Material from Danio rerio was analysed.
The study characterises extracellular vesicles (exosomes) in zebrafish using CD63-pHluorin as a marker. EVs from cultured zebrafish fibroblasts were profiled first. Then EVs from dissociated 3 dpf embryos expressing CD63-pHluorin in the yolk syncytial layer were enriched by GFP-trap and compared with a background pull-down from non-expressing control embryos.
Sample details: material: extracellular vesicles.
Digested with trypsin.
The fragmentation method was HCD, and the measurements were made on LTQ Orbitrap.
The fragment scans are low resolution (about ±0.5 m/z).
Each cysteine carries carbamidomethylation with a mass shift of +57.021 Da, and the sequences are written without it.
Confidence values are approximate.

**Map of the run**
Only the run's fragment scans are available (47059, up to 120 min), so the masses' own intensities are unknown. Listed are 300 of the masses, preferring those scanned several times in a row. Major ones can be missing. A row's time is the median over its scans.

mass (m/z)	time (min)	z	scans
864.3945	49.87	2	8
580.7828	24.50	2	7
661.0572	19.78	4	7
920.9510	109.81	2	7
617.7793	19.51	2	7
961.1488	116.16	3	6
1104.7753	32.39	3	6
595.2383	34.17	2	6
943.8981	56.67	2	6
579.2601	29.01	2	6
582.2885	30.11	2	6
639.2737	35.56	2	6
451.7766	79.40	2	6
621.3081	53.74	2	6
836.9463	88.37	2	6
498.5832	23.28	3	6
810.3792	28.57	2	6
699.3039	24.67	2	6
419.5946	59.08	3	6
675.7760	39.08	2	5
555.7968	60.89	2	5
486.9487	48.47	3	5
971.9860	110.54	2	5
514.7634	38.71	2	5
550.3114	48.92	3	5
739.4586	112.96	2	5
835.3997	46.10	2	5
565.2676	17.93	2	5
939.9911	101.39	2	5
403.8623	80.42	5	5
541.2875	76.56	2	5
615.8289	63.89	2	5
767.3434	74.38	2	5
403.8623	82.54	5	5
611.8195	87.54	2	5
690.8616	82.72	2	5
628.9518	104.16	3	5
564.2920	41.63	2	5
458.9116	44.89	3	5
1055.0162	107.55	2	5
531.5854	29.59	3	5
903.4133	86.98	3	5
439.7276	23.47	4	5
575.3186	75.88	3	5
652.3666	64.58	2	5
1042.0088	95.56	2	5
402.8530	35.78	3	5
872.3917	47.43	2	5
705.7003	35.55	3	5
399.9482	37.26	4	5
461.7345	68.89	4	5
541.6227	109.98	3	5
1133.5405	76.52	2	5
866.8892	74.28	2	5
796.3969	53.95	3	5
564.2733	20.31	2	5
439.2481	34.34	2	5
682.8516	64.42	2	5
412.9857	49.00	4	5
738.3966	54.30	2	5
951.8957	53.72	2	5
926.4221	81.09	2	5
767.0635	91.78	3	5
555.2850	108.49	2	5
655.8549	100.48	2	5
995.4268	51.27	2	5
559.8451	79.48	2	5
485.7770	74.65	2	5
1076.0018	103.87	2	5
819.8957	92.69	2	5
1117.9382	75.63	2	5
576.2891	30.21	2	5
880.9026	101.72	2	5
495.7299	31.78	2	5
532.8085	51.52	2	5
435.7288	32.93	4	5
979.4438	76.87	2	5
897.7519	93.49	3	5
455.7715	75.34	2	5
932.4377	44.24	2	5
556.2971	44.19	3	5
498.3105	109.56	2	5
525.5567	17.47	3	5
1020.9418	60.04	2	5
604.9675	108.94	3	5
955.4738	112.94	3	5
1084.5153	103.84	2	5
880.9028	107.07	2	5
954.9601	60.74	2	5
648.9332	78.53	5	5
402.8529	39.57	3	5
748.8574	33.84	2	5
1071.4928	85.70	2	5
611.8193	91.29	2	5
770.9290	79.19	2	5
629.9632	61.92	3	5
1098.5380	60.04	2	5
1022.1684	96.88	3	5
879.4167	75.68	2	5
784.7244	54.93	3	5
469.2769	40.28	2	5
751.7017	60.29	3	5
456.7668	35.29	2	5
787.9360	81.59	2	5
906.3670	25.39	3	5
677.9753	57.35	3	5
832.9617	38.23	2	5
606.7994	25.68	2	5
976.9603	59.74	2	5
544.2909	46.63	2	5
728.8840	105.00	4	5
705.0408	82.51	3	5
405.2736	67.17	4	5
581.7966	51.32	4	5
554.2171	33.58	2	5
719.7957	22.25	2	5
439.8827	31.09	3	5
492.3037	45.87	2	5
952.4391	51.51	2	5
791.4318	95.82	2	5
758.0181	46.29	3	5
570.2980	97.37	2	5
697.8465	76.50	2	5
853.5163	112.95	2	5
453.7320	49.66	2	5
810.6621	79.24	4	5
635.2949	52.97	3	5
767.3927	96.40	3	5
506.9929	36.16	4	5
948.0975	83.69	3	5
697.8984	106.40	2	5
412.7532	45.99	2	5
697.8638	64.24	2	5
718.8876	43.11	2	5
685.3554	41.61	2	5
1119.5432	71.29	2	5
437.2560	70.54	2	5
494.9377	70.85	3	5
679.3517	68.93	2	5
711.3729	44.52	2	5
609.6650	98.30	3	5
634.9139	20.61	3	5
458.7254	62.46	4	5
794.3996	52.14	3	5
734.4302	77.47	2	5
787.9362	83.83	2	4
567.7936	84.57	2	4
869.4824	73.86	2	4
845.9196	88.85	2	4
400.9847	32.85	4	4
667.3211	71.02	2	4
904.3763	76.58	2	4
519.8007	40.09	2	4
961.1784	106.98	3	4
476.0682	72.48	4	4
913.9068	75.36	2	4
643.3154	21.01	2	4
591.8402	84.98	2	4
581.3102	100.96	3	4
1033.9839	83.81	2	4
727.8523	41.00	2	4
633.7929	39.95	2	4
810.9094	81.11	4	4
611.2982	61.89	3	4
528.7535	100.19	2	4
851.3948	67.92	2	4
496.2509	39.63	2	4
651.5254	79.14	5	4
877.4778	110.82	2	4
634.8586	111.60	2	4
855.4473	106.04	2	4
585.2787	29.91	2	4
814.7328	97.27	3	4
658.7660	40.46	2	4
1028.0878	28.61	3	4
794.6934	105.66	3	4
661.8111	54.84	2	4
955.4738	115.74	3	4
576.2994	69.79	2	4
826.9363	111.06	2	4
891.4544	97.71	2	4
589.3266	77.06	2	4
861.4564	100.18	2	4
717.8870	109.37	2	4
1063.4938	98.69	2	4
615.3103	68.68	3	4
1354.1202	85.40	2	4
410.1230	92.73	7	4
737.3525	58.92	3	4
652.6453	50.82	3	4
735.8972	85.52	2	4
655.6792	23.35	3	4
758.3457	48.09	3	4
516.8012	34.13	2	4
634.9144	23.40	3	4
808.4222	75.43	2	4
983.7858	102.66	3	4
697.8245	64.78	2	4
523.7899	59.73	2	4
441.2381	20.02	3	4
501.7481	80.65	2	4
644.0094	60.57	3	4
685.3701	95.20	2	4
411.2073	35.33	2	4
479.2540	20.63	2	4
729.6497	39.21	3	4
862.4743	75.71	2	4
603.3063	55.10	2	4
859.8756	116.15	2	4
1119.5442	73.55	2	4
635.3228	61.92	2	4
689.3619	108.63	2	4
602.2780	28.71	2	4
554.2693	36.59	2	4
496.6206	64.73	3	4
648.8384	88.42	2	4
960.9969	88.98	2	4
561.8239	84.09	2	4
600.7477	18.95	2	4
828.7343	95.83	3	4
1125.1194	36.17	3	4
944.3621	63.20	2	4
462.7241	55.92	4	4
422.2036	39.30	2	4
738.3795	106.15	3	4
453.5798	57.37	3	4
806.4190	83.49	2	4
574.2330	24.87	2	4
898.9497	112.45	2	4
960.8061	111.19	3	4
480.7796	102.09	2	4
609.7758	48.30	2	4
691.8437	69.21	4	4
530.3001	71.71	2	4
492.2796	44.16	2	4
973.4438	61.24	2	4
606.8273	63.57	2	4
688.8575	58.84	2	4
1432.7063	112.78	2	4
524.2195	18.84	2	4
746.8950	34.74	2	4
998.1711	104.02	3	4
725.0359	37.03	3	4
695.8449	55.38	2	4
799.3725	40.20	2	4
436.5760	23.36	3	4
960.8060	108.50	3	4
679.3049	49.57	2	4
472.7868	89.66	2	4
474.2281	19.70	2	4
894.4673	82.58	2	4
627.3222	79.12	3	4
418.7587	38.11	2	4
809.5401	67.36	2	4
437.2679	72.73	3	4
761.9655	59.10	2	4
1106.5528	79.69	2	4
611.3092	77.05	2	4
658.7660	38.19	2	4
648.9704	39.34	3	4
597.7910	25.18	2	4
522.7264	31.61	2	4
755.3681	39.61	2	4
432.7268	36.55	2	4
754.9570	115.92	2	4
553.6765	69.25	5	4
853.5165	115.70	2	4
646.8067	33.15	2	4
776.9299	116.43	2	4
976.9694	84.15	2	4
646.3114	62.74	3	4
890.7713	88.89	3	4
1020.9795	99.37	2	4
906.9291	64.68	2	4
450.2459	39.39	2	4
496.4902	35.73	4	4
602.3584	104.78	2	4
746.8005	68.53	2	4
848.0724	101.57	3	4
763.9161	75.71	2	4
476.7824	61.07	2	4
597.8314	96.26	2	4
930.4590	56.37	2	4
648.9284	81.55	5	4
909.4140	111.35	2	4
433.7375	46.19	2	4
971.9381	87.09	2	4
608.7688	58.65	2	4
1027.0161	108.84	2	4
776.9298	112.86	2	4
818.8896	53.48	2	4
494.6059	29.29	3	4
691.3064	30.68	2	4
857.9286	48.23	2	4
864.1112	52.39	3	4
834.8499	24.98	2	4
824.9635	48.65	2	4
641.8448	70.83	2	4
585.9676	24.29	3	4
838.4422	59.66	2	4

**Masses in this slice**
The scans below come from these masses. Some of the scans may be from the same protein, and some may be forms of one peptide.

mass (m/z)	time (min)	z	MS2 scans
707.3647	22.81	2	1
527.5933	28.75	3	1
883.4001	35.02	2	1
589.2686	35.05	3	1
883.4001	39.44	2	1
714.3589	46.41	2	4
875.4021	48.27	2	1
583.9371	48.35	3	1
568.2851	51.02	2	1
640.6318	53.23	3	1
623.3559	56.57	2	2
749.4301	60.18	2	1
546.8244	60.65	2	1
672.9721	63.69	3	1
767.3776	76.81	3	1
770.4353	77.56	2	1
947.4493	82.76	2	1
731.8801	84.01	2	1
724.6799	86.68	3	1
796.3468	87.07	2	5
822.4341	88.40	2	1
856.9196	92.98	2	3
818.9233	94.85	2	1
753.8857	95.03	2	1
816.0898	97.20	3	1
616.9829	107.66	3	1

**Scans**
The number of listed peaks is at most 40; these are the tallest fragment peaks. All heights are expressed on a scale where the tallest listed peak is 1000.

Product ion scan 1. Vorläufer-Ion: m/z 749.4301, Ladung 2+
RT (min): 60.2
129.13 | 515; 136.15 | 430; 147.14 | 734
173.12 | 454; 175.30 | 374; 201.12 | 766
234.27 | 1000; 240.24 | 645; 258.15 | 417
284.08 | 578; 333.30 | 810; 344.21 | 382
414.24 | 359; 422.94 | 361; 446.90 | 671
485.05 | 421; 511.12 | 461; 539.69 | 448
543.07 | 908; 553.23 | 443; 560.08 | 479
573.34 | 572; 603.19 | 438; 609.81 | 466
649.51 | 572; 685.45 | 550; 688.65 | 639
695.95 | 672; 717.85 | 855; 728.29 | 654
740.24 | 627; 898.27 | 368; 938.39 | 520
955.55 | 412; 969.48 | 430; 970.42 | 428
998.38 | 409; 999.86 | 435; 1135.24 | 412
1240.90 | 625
Identified fragments:
- y1-H2O, 129.13
- y1, 147.14
- y2, 234.27
- b2-H2O, 240.24
- b2, 258.15
- y3, 333.30
- y12^2+, 685.45
- b6, 728.29
- precursor-H2O^2+, 740.24
- b8, 955.55
- y9, 998.38
- y11, 1240.90
Interpretation: KELEEVVQPIVSK
Confidence: firm
Protein: Endoplasmic reticulum chaperone BIP (hspa5, Q7SZD3)

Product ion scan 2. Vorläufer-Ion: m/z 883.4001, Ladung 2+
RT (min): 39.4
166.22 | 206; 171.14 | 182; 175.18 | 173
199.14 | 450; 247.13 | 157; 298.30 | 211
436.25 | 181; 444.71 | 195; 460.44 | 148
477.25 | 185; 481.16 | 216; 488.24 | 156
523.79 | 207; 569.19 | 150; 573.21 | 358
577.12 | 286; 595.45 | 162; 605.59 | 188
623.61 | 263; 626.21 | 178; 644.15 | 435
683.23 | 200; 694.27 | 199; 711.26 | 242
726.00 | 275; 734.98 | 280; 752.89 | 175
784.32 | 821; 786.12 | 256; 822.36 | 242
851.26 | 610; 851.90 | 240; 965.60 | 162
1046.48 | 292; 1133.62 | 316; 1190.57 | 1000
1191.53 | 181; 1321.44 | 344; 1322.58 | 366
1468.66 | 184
Identified fragments:
- a2, 171.14
- b2, 199.14
- b3, 298.30
- y3, 436.25
- y9^2+, 523.79
- y4, 573.21
- y5-H2O, 626.21
- y5, 644.15
- y13-H2O^2+, 726.00
- y13^2+, 734.98
- y14^2+, 784.32
- y9, 1046.48
- y10, 1133.62
- y11, 1190.57
- y11 M+1, 1191.53
- y12, 1321.44
- y13, 1468.66
Interpretation: VVVM[Oxidation]MGSTSDVAHCEK
Confidence: fair
Alternatives: VVVMM[Oxidation]GSTSDVAHCEK (speculative)
Protein: Bifunctional phosphoribosylaminoimidazole carboxylase/phosphoribosylaminoimidazole succinocarboxamide synthetase isoform X1 (paics, A0AB32TF25)

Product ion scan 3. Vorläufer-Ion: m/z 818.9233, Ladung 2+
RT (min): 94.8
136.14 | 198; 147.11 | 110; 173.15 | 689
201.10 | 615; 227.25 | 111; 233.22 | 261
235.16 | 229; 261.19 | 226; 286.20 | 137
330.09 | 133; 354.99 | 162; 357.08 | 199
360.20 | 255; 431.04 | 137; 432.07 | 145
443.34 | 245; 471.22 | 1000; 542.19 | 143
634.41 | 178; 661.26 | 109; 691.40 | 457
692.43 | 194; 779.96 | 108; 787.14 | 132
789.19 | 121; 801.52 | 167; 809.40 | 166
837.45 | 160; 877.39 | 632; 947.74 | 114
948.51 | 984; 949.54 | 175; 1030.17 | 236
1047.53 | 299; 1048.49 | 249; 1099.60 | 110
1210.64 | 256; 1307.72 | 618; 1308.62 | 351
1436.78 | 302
Identified fragments:
- imm. Y, 136.14
- y1, 147.11
- a2, 173.15
- b2, 201.10
- b3, 330.09
- y4, 471.22
- y5, 634.41
- y6, 691.40
- y6 M+1, 692.43
- y7, 877.39
- y8, 948.51
- y8 M+1, 949.54
- y9, 1047.53
- y9 M+1, 1048.49
- y10, 1210.64
- y11, 1307.72
- y11 M+1, 1308.62
- y12, 1436.78
Interpretation: TVEPYVAWGYPNLK
Confidence: firm
Protein: Ribosomal protein L7-like 1 (rpl7l1, Q6PFJ0)

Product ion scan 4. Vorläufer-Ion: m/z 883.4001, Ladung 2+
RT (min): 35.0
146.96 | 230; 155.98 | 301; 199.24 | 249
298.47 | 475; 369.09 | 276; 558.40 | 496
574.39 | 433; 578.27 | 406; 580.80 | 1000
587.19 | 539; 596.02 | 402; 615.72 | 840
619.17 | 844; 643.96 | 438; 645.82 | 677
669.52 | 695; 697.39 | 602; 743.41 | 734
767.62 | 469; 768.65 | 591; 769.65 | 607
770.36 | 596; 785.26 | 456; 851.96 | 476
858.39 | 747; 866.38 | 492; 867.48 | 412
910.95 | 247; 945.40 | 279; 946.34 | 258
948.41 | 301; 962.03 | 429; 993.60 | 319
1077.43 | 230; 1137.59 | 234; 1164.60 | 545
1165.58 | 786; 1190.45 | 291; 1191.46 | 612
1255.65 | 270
Identified fragments:
- y1, 146.96
- b2, 199.24
- b3, 298.47
- b5-H2O or y10-H2O^2+, 558.40
- y11^2+, 596.02
- y12^2+, 669.52
- y6, 743.41
- y7, 858.39
- y8, 945.40
- y11, 1190.45
Interpretation: VVVMM[Oxidation]GSTSDVAHCEK
Confidence: fair
Alternatives: VVVM[Oxidation]MGSTSDVAHCEK (speculative)
Protein: Bifunctional phosphoribosylaminoimidazole carboxylase/phosphoribosylaminoimidazole succinocarboxamide synthetase isoform X1 (paics, A0AB32TF25)

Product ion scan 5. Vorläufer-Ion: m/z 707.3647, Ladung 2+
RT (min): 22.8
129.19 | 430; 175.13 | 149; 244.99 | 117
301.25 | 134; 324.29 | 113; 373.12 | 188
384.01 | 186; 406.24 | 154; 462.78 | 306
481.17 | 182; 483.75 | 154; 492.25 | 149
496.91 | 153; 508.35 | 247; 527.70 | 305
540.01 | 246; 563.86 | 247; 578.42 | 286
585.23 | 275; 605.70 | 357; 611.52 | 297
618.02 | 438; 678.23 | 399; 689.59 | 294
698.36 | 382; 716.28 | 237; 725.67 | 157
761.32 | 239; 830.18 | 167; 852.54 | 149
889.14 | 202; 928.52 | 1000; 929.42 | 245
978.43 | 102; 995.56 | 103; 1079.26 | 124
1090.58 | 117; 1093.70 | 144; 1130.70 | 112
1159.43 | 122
Identified fragments:
- y1-H2O, 129.19
- b2, 244.99
- y4, 406.24
- y6, 618.02
- y7, 689.59
- precursor-H2O^2+, 698.36
- b7, 725.67
- y10, 928.52
- y10 M+1, 929.42
Interpretation: DEIKPAAAPDTASK
Confidence: good
Protein: procollagen-proline 3-dioxygenase (p3h1, A0A0R4I9E8)

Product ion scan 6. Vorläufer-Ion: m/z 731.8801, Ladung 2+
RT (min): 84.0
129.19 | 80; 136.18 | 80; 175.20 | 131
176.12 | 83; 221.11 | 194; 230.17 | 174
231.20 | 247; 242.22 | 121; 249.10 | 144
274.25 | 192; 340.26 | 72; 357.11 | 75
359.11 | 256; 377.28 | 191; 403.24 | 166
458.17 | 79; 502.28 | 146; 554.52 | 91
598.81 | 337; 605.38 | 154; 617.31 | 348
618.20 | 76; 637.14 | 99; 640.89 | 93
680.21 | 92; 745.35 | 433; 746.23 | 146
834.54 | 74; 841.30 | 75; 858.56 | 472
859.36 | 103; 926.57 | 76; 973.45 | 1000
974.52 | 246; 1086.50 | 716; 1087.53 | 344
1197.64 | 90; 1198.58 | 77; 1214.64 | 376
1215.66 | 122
Identified fragments:
- y1, 175.20
- a2, 221.11
- b2-H2O, 231.20
- b2, 249.10
- y2, 274.25
- b3-H2O, 359.11
- b3, 377.28
- y3, 403.24
- y4, 502.28
- y10-H2O^2+, 598.81
- b5, 605.38
- y5, 617.31
- y5 M+1, 618.20
- y6, 745.35
- y6 M+1, 746.23
- y7-NH3, 841.30
- y7, 858.56
- y7 M+1, 859.36
- y8, 973.45
- y8 M+1, 974.52
- y9, 1086.50
- y9 M+1, 1087.53
- y10-NH3, 1197.64
- y10-NH3 M+1, 1198.58
- y10, 1214.64
- y10 M+1, 1215.66
Interpretation: FTQLDLQDVEVR
Confidence: firm
Protein: Structural maintenance of chromosomes protein (smc4, E7FGC2)

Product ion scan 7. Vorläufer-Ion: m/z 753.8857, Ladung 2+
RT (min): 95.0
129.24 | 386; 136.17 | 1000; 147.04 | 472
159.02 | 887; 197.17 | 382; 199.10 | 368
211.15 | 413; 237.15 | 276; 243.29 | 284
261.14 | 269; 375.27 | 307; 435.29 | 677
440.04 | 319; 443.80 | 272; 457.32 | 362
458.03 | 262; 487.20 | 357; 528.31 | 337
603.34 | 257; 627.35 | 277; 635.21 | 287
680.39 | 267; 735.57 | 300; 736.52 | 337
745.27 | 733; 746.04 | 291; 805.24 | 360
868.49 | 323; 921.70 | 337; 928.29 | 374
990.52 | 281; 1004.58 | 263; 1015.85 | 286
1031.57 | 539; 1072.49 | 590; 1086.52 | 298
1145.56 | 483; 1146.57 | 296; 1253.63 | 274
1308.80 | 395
Identified fragments:
- imm. Y, 136.17
- y1, 147.04
- b2, 199.10
- y3, 457.32
- y4, 528.31
- y5, 627.35
- precursor-H2O^2+, 745.27
- y7, 868.49
- y8, 1031.57
- y9, 1145.56
- y9 M+1, 1146.57
- y10, 1308.80
Interpretation: TPYNYLQVAYFK
Confidence: firm
Protein: procollagen-proline 3-dioxygenase (p3h1, A0A0R4I9E8)

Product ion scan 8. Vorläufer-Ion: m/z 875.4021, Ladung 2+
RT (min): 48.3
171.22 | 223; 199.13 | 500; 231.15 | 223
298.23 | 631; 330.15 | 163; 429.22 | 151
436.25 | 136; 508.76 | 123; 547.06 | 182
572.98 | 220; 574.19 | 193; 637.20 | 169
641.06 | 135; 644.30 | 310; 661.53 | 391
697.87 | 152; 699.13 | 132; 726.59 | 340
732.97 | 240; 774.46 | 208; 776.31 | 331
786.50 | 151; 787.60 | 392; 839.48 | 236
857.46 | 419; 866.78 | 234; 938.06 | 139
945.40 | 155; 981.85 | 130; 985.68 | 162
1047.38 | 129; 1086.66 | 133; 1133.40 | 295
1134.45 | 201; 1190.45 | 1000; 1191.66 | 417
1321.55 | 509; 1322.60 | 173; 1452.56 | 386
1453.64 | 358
Identified fragments:
- a2, 171.22
- b2, 199.13
- b3, 298.23
- b4, 429.22
- y3, 436.25
- y5, 644.30
- y12^2+, 661.53
- y13^2+, 726.59
- y14^2+, 776.31
- y8, 945.40
- y10, 1133.40
- y10 M+1, 1134.45
- y11, 1190.45
- y12, 1321.55
- y12 M+1, 1322.60
- y13, 1452.56
- y13 M+1, 1453.64
Interpretation: VVVMMGSTSDVAHCEK
Confidence: firm
Protein: Bifunctional phosphoribosylaminoimidazole carboxylase/phosphoribosylaminoimidazole succinocarboxamide synthetase isoform X1 (paics, A0AB32TF25)

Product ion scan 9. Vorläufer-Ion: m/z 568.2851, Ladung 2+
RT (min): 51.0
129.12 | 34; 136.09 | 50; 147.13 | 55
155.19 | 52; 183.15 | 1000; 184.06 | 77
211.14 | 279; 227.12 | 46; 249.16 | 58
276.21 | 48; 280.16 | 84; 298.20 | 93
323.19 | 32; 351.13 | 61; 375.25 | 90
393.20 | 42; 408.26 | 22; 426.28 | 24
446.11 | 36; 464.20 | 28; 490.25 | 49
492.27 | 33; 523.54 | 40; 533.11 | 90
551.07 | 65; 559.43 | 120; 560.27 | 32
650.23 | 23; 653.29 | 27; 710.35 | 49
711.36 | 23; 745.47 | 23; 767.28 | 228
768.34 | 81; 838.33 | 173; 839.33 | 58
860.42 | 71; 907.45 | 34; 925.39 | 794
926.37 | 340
Identified fragments:
- y1-H2O, 129.12
- imm. Y, 136.09
- y1, 147.13
- a2, 183.15
- b2, 211.14
- y2, 276.21
- b3-H2O, 280.16
- b3, 298.20
- b4-H2O, 351.13
- y3, 375.25
- b5-H2O, 408.26
- b5, 426.28
- y4, 490.25
- precursor-H2O^2+, 559.43
- y5, 653.29
- y6, 710.35
- y6 M+1, 711.36
- y7, 767.28
- y7 M+1, 768.34
- y8, 838.33
- y8 M+1, 839.33
- b9, 860.42
- y9-H2O, 907.45
- y9, 925.39
- y9 M+1, 926.37
Interpretation: [Delta:H(2)C(2)]-ALSAGGYDVEK
Confidence: fair
Protein: Histone H1-like (LOC141374966, A0AC58IZ23), if the peptide is right

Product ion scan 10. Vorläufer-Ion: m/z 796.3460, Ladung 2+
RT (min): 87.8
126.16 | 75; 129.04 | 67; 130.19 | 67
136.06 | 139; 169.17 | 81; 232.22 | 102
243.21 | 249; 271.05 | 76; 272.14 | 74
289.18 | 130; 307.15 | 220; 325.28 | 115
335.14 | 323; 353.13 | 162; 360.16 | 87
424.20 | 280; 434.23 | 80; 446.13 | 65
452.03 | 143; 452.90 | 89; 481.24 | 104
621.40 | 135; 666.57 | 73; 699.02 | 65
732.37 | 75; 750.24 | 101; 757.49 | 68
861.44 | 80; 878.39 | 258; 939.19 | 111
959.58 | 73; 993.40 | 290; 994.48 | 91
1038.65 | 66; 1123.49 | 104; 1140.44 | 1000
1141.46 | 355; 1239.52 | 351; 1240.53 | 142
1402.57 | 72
Identified fragments: no ion series assigned
Interpretation: no peptide assigned

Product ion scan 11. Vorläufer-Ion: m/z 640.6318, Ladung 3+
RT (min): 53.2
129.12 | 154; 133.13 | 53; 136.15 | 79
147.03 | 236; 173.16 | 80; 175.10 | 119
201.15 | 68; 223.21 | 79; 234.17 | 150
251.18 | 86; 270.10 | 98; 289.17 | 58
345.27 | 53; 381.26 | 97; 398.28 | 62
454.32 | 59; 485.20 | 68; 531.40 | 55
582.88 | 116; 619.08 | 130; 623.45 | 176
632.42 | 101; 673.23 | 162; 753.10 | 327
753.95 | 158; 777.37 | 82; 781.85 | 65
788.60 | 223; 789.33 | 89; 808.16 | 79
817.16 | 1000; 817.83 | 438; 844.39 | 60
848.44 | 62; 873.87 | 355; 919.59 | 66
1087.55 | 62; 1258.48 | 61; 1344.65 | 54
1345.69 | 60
Identified fragments:
- y1-H2O, 129.12
- imm. Y, 136.15
- y1 or a2, 147.03
- b4^2+, 173.16
- b2, 175.10
- y2, 234.17
- b3-H2O, 270.10
- b4, 345.27
- b5-H2O, 398.28
- y4, 454.32
- y16^3+, 582.88
- y12^2+, 673.23
- y13^2+, 753.10
- y14^2+, 788.60
- y15^2+, 817.16
- y7, 844.39
- y16^2+, 873.87
- y9, 1087.55
- y12, 1344.65
Interpretation: SSLGACSGLQDKDFGYSK
Confidence: firm
Protein: Sodium/potassium-transporting ATPase subunit beta (atp1b4, E7F9R1)

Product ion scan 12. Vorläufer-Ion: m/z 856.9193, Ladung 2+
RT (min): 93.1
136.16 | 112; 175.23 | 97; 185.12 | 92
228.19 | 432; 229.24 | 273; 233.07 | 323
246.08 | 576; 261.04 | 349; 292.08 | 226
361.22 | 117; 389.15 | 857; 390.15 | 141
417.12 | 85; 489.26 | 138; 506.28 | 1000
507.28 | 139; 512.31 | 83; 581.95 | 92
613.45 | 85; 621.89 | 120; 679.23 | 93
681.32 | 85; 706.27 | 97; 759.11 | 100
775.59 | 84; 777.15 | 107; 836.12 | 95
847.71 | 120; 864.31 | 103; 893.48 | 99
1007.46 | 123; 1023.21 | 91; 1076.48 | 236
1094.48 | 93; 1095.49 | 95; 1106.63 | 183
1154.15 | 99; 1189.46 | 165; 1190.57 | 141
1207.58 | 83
Identified fragments: no ion series assigned
Interpretation: unassigned

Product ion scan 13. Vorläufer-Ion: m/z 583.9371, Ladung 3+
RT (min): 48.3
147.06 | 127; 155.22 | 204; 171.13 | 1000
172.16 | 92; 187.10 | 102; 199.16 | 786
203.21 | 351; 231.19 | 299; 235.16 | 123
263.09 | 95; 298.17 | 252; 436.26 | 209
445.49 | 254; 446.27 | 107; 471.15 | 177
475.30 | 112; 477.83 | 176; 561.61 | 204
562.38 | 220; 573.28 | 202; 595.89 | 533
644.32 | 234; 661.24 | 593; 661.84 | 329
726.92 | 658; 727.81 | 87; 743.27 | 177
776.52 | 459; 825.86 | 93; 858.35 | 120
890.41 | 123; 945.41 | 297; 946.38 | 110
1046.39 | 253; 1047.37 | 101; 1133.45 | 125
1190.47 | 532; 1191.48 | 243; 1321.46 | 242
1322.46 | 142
Same neutral mass as scan 8, in a different charge state and at about the same time. Recurring here: that scan's y5, y8, y10, y11, y12, y12^2+, y13^2+ and y14^2+.
Identified fragments:
- y1, 147.06
- a2, 171.13
- b2, 199.16
- b3, 298.17
- y3, 436.26
- y4, 573.28
- y11^2+, 595.89
- y5, 644.32
- y12^2+, 661.24
- y13^2+, 726.92
- y6, 743.27
- y14^2+, 776.52
- y15^2+, 825.86
- y7, 858.35
- y8, 945.41
- y8 M+1, 946.38
- y9, 1046.39
- y9 M+1, 1047.37
- y10, 1133.45
- y11, 1190.47
- y11 M+1, 1191.48
- y12, 1321.46
- y12 M+1, 1322.46
Interpretation: VVVMMGSTSDVAHCEK
Confidence: firm
Protein: Bifunctional phosphoribosylaminoimidazole carboxylase/phosphoribosylaminoimidazole succinocarboxamide synthetase isoform X1 (paics, A0AB32TF25)

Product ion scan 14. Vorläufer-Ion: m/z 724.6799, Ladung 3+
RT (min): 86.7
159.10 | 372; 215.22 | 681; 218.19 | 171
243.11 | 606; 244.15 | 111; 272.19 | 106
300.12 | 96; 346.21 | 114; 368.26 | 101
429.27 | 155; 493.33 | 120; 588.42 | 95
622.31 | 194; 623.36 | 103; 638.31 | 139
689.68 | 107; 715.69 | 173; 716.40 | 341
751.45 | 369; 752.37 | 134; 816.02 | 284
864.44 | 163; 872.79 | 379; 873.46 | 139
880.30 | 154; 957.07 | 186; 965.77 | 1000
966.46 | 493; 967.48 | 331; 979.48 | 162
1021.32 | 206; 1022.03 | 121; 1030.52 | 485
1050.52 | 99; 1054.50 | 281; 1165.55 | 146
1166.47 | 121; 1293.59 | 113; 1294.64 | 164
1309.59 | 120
Identified fragments:
- imm. W, 159.10
- a2, 215.22
- y2, 218.19
- b2, 243.11
- y3, 346.21
- b3, 429.27
- y4, 493.33
- b10-H2O^2+, 588.42
- y5, 622.31
- y5 M+1, 623.36
- y12^2+, 715.69
- y6 or y13^2+, 751.45
- y14^2+, 816.02
- y7, 864.44
- y15^2+, 872.79
- y16^2+, 965.77
- y8, 979.48
- y9, 1050.52
- y10, 1165.55
- y10 M+1, 1166.47
- y11, 1293.59
Interpretation: IEWLEAHQDADLEEFQAK
Confidence: firm
Protein: Endoplasmic reticulum chaperone BIP (hspa5, Q7SZD3)

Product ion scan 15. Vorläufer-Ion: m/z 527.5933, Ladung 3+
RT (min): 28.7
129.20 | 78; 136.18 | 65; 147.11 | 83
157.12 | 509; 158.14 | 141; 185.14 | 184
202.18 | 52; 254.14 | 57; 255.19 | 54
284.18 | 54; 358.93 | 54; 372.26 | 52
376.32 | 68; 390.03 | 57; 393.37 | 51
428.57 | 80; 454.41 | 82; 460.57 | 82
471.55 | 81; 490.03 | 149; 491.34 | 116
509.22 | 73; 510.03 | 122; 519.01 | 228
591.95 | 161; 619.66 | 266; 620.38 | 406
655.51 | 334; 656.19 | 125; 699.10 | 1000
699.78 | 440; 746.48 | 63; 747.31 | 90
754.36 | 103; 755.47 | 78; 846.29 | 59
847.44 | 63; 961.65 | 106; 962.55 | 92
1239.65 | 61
Identified fragments:
- imm. Y, 136.18
- a2 or y1-H2O, 157.12
- b2, 185.14
- b3-H2O, 254.14
- a5, 372.26
- y3, 376.32
- y13-H2O^3+ or y13-NH3^3+, 460.57
- y4, 490.03
- y11^2+, 619.66
- y12^2+, 655.51
- y13^2+, 699.10
- y14-H2O^2+, 746.48
- y6, 747.31
- y7, 846.29
- y8, 961.65
Interpretation: ALSAGGYDVEKNNSR
Confidence: firm
Protein: Histone H1-like (LOC141374966, A0AC58IZ23)

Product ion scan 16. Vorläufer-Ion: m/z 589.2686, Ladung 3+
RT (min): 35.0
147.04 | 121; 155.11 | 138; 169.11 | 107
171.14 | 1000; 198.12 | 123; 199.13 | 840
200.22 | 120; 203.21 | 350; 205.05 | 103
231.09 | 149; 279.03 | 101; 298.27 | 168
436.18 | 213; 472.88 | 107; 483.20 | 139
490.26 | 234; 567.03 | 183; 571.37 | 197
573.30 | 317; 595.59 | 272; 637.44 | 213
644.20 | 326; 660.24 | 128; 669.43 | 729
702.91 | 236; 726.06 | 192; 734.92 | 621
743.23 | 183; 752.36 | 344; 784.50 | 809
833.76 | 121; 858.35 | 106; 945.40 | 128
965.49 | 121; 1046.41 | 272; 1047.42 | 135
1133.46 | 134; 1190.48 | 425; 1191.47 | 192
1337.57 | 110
Relative to scan 8, this peptide measures about 15.99 Da heavier. The peaks in common include scan 8's b2, b3, y3, y5, y8, y10 and y11. Shifted by that mass, divided by the ion's charge: scan 8's y12 to 1337.57, y12^2+ to 669.43, y13^2+ to 734.92, y14^2+ to 784.50.
Identified fragments:
- y1, 147.04
- a2, 171.14
- b2, 199.13
- b3, 298.27
- y3, 436.18
- y13^3+, 490.26
- y10^2+, 567.03
- y4, 573.30
- y11^2+, 595.59
- y5, 644.20
- y12-H2O^2+, 660.24
- y12^2+, 669.43
- y13^2+, 734.92
- y6, 743.23
- y14^2+, 784.50
- y15^2+, 833.76
- y7, 858.35
- y8, 945.40
- y9, 1046.41
- y9 M+1, 1047.42
- y10, 1133.46
- y11, 1190.48
- y11 M+1, 1191.47
- y12, 1337.57
Interpretation: VVVMM[Oxidation]GSTSDVAHCEK
Confidence: good
Protein: Bifunctional phosphoribosylaminoimidazole carboxylase/phosphoribosylaminoimidazole succinocarboxamide synthetase isoform X1 (paics, A0AB32TF25)

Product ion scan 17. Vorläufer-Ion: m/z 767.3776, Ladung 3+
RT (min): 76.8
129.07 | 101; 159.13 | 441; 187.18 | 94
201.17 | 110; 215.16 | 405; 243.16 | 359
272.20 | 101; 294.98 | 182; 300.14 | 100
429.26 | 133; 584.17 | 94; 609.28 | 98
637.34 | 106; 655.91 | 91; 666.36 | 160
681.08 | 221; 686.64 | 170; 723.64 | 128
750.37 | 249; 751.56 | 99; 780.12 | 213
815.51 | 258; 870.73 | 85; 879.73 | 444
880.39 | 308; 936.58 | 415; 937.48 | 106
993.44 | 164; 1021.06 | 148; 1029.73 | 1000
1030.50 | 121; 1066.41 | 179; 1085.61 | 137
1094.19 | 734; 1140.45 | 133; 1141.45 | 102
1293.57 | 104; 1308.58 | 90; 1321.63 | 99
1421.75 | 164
Compared with scan 14, this peptide measures about 128.09 Da heavier. Shared peaks include that scan's b2 and b3. Shifted by that mass, divided by the ion's charge: scan 14's y5 to 750.37 (y6 here), y10 to 1293.57 (y11 here), y12^2+ to 780.12 (y13^2+ here), y14^2+ to 880.39 (y15^2+ here), y15^2+ to 936.58 (y16^2+ here).
Identified fragments:
- imm. W, 159.13
- a2, 215.16
- b2, 243.16
- b3, 429.26
- y6, 750.37
- y6 M+1, 751.56
- y13^2+, 780.12
- y14^2+, 815.51
- y15^2+, 880.39
- y16^2+, 936.58
- y17^2+, 1029.73
- y18^2+, 1094.19
- y11, 1293.57
- b11, 1308.58
- y12 or b12, 1421.75
Interpretation: IEWLEAHQDADLEEFQAKK
Confidence: firm
Protein: Endoplasmic reticulum chaperone BIP (hspa5, Q7SZD3)

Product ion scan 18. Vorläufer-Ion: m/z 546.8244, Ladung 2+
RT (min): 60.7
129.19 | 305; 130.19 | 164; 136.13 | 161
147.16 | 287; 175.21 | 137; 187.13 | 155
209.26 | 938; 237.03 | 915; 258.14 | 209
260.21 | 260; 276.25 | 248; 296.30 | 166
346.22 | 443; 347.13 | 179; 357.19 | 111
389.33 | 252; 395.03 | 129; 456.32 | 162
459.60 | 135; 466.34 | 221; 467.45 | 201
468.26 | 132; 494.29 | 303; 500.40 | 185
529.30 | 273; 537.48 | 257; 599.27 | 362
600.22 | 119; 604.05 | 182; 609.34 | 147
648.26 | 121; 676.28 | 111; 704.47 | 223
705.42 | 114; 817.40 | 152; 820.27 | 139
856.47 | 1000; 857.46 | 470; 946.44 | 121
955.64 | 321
Identified fragments:
- y1-H2O, 129.19
- y1, 147.16
- a2, 209.26
- b2, 237.03
- y2-H2O, 258.14
- y2, 276.25
- a3 or b6^2+, 296.30
- y3, 389.33
- a5, 466.34
- b5, 494.29
- y5, 599.27
- y5 M+1, 600.22
- b7, 704.47
- b7 M+1, 705.42
- b8, 817.40
- y8, 856.47
- y8 M+1, 857.46
- b9, 946.44
- y9, 955.64
Interpretation: HVSGIPILEK
Confidence: firm
Protein: Uncharacterized protein si:ch211-210c8.6 (si:ch211-210c8.6, A0A8M9PFL7)

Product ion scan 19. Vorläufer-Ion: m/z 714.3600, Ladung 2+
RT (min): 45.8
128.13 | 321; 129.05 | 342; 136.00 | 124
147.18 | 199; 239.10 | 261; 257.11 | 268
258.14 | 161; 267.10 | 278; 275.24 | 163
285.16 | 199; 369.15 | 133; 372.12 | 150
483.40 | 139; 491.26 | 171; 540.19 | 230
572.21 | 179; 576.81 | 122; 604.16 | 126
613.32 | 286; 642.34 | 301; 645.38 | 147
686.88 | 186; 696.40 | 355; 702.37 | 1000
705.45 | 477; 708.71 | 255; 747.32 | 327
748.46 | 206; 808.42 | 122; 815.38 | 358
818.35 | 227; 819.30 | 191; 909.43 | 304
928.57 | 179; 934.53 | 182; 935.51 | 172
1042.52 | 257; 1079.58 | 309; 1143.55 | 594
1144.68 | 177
Identified fragments:
- y1-H2O, 129.05
- y1, 147.18
- y2-H2O, 257.11
- y2, 275.24
- b3-NH3, 369.15
- y3, 372.12
- y4-NH3 or b4, 483.40
- y6, 702.37
- precursor-H2O^2+, 705.45
- b8 or y8-NH3, 928.57
- y9, 1042.52
Interpretation: QEQPQDSDKPKK
Confidence: firm
Protein: Uncharacterized protein (LOC141381084, A0AC58J097)

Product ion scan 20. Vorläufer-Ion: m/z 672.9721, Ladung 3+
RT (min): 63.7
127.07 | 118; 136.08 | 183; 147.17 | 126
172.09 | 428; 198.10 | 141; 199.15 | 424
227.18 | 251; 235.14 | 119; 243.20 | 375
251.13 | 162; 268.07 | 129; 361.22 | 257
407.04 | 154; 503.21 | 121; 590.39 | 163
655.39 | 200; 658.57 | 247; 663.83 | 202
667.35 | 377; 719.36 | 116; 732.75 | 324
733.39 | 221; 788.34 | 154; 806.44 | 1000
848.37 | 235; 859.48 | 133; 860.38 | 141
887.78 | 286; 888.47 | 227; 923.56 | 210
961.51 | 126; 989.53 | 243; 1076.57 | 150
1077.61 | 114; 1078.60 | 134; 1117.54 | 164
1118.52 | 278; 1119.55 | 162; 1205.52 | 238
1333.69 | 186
Identified fragments:
- imm. Y, 136.08
- y1, 147.17
- b2, 172.09
- b3, 243.20
- y4, 503.21
- y5, 590.39
- y11-H2O^2+, 658.57
- y6, 719.36
- y12^2+, 732.75
- y13^2+, 806.44
- y7, 848.37
- y14^2+, 887.78
- y15^2+, 923.56
- y8, 961.51
- y9, 1076.57
- y9 M+1, 1077.61
- y10, 1205.52
- y11, 1333.69
Interpretation: GNAYFMQEDLEESAERK
Confidence: firm
Protein: Sodium/potassium-transporting ATPase subunit beta (atp1b4, E7F9R1)

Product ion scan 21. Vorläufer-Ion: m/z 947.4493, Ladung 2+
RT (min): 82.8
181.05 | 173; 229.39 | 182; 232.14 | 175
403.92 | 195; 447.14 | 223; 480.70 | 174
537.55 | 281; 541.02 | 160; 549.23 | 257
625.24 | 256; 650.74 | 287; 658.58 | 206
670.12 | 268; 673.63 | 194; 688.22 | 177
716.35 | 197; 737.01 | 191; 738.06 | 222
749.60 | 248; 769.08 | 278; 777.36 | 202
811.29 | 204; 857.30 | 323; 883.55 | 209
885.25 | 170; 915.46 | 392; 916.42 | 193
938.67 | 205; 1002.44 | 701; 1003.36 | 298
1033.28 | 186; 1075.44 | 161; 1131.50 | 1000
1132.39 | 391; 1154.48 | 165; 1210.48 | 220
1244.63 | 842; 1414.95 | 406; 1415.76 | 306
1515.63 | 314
Identified fragments:
- b2, 232.14
- y14-H2O^2+, 749.60
- y8, 915.46
- y8 M+1, 916.42
- precursor-H2O^2+, 938.67
- y9, 1002.44
- y9 M+1, 1003.36
- y10, 1131.50
- y10 M+1, 1132.39
- y11, 1244.63
- y13, 1414.95
- y13 M+1, 1415.76
- y14, 1515.63
Interpretation: ACFTGLIESPEGNEELK
Confidence: firm
Protein: Mediator of RNA polymerase II transcription subunit 24 (med24, Q2PW47)

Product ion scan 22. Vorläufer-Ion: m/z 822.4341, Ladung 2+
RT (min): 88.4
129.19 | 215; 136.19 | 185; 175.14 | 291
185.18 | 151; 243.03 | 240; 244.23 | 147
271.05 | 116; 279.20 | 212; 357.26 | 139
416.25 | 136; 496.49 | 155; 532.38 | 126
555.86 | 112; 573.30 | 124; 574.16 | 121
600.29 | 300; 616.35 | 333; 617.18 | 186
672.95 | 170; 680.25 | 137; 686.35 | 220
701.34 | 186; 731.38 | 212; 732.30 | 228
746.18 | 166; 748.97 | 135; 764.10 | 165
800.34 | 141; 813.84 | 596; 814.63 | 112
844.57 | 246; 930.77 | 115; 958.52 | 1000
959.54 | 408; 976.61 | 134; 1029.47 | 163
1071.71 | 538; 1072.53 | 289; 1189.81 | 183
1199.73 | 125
Identified fragments:
- y1, 175.14
- b2, 243.03
- y3, 416.25
- b5, 573.30
- y10^2+, 600.29
- y5, 616.35
- b6, 686.35
- y12^2+, 701.34
- y6, 731.38
- b7, 800.34
- precursor-H2O^2+, 813.84
- y7, 844.57
- y8, 958.52
- y8 M+1, 959.54
- y9, 1071.71
- y9 M+1, 1072.53
- y10, 1199.73
Interpretation: [Acetyl]-AESDKINIDSIIQR
Confidence: firm
Protein: Serine/threonine-protein phosphatase (ppp1cab, Q7ZVR3)

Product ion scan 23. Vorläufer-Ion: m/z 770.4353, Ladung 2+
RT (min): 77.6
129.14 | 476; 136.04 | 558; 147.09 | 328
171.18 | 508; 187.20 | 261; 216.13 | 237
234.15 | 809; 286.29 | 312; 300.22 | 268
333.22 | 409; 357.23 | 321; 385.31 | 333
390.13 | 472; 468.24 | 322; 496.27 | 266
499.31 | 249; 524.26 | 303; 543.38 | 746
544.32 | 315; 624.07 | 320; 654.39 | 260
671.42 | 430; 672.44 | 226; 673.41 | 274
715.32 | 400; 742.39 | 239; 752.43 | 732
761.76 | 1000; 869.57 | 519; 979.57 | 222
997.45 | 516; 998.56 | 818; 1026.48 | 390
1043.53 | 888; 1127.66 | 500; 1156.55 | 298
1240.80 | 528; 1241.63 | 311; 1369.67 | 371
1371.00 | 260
Compared with scan 1, this peptide measures about 42.01 Da heavier. Shared peaks include that scan's y1, y2, y3, y9 and y11. Moved by the same mass: scan 1's b2 to 300.22, b8 to 997.45.
Identified fragments:
- y1-H2O, 129.14
- y1, 147.09
- b1, 171.18
- y2-H2O, 216.13
- y2, 234.15
- b2, 300.22
- y3, 333.22
- a3, 385.31
- b8^2+, 499.31
- b4-H2O, 524.26
- y5, 543.38
- y5 M+1, 544.32
- b5-NH3 or y6-NH3, 654.39
- y6, 671.42
- y6 M+1, 672.44
- a6, 742.39
- b6-H2O, 752.43
- precursor-H2O^2+, 761.76
- y8, 869.57
- b8-H2O, 979.57
- b8, 997.45
- y9, 998.56
- y10, 1127.66
- y11, 1240.80
- y11 M+1, 1241.63
- y12, 1369.67
Interpretation: [Acetyl]-KELEEVVQPIVSK
Confidence: good
Protein: Endoplasmic reticulum chaperone BIP (hspa5, Q7SZD3)

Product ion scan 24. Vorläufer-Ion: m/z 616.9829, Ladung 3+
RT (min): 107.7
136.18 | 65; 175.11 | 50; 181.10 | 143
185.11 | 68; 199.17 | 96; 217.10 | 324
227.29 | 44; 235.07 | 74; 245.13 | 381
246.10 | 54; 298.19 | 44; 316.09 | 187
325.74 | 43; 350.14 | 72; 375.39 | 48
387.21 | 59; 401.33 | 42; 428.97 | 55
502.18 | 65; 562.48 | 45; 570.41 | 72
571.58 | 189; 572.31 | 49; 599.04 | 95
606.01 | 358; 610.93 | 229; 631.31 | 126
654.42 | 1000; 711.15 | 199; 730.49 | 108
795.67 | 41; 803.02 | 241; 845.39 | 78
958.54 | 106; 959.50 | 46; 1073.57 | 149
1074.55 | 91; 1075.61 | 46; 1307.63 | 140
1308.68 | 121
Identified fragments:
- y1, 175.11
- a2, 217.10
- b2, 245.13
- b3-H2O, 298.19
- b3, 316.09
- y3, 387.21
- y4, 502.18
- y10^2+, 606.01
- precursor-H2O^3+, 610.93
- y5, 631.31
- y11^2+, 654.42
- y12^2+, 711.15
- y6, 730.49
- y14^2+, 803.02
- y7, 845.39
- y8, 958.54
- y8 M+1, 959.50
- y9, 1073.57
- y9 M+1, 1074.55
- y11, 1307.63
- y11 M+1, 1308.68
Interpretation: DEALIPHDLDVEDVLR
Confidence: firm
Protein: Integral membrane protein 2 (itm2ba, Q803H7)

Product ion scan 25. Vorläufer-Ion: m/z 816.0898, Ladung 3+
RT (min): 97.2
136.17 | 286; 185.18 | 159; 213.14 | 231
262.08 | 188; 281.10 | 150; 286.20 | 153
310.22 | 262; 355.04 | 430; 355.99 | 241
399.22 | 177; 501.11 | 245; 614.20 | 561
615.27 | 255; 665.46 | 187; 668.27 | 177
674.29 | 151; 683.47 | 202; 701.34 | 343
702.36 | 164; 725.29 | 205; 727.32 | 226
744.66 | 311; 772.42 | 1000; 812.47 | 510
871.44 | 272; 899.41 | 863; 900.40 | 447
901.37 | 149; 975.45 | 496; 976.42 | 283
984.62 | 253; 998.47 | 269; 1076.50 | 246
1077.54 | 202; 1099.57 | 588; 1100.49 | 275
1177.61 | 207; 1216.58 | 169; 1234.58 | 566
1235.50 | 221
Identified fragments:
- imm. Y, 136.17
- y2, 310.22
- b5, 501.11
- y12-H2O^2+, 665.46
- y12^2+, 674.29
- b7, 701.34
- b7 M+1, 702.36
- y6, 725.29
- b15-H2O^2+, 727.32
- y7, 812.47
- b9, 871.44
- y8, 975.45
- y8 M+1, 976.42
- b10, 984.62
- y9, 1076.50
- y9 M+1, 1077.54
- b11, 1099.57
- b11 M+1, 1100.49
- y10, 1177.61
- y11-H2O, 1216.58
- y11, 1234.58
- y11 M+1, 1235.50
Interpretation: KESVGTVIGIDLGTTYSCVGVYK
Confidence: firm
Protein: Endoplasmic reticulum chaperone BIP (hspa5, Q7SZD3)

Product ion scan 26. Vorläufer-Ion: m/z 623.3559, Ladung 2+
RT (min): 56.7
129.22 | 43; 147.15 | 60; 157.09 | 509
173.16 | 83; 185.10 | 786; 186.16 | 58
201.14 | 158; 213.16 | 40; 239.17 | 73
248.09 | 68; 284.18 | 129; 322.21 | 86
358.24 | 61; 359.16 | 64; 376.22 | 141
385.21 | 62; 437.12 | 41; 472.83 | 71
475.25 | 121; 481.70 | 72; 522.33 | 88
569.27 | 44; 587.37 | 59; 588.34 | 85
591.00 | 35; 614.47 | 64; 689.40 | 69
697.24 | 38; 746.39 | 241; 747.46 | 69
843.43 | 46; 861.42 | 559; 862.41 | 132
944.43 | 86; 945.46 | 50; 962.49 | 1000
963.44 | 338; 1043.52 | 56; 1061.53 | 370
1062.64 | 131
Identified fragments:
- y1-H2O, 129.22
- y1, 147.15
- a2, 157.09
- b2, 185.10
- y2, 248.09
- b3, 284.18
- y3-H2O, 358.24
- y3-NH3, 359.16
- y3, 376.22
- b4, 385.21
- y9-H2O^2+, 472.83
- y4, 475.25
- y9^2+, 481.70
- y10-H2O^2+, 522.33
- y5, 588.34
- precursor-H2O^2+, 614.47
- y6, 689.40
- y7, 746.39
- y7 M+1, 747.46
- y8-H2O, 843.43
- y8, 861.42
- y8 M+1, 862.41
- y9-H2O, 944.43
- y9, 962.49
- y9 M+1, 963.44
- y10-H2O, 1043.52
- y10, 1061.53
- y10 M+1, 1062.64
Interpretation: ALVTN[Deamidated]GTLVQTK
Confidence: firm
Protein: a variant or close relative of Histone H1-like (LOC141374966, A0AC58IZ23)

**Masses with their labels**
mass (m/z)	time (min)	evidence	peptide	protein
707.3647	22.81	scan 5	DEIKPAAAPDTASK	p3h1
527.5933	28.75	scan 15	ALSAGGYDVEKNNSR	Histone H1-like (A0AC58IZ23)
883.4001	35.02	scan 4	VVVMM[Oxidation]GSTSDVAHCEK (site uncertain)	paics
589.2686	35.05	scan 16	VVVMM[Oxidation]GSTSDVAHCEK	paics
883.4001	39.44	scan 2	VVVM[Oxidation]MGSTSDVAHCEK (site uncertain)	paics
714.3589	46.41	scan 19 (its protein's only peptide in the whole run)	QEQPQDSDKPKK	Uncharacterized protein (A0AC58J097) (rests on one peptide)
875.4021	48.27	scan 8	VVVMMGSTSDVAHCEK	paics
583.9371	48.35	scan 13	VVVMMGSTSDVAHCEK	paics
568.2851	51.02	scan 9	[Delta:H(2)C(2)]-ALSAGGYDVEK (uncertain)	Histone H1-like (A0AC58IZ23), if the peptide is right
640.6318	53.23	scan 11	SSLGACSGLQDKDFGYSK	atp1b4
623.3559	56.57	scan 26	ALVTN[Deamidated]GTLVQTK	a variant or close relative of Histone H1-like (A0AC58IZ23)
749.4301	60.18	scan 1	KELEEVVQPIVSK	hspa5
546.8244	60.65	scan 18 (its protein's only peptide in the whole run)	HVSGIPILEK	si:ch211-210c8.6 (rests on one peptide)
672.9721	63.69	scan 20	GNAYFMQEDLEESAERK	atp1b4
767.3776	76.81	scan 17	IEWLEAHQDADLEEFQAKK	hspa5
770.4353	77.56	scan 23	[Acetyl]-KELEEVVQPIVSK	hspa5
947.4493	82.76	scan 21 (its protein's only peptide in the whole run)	ACFTGLIESPEGNEELK	med24 (rests on one peptide)
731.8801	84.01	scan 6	FTQLDLQDVEVR	smc4
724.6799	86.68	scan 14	IEWLEAHQDADLEEFQAK	hspa5
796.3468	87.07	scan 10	unknown	-
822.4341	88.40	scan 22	[Acetyl]-AESDKINIDSIIQR	ppp1cab
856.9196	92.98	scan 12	unknown	-
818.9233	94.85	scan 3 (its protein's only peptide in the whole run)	TVEPYVAWGYPNLK	rpl7l1 (rests on one peptide)
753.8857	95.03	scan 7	TPYNYLQVAYFK	p3h1
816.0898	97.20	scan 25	KESVGTVIGIDLGTTYSCVGVYK	hspa5
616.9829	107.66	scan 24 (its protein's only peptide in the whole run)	DEALIPHDLDVEDVLR	itm2ba (rests on one peptide)

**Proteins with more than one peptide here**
- Scans 1, 14, 17, 23 and 25: 4 peptides of Endoplasmic reticulum chaperone BIP (hspa5, Q7SZD3). These scans cover residues 22-44 and 600-631 of its 650 residues.
- Scans 5 and 7: 2 peptides of procollagen-proline 3-dioxygenase (p3h1, A0A0R4I9E8). These scans cover residues 141-152 and 445-458 of its 829 residues.
- Scans 11 and 20: 2 peptides of Sodium/potassium-transporting ATPase subunit beta (atp1b4, E7F9R1). These scans cover residues 193-209 and 216-233 of its 347 residues.
- Scans 15 and 26: 2 peptides of Histone H1-like (LOC141374966, A0AC58IZ23) or of its close relatives. Scan 9 may belong here too.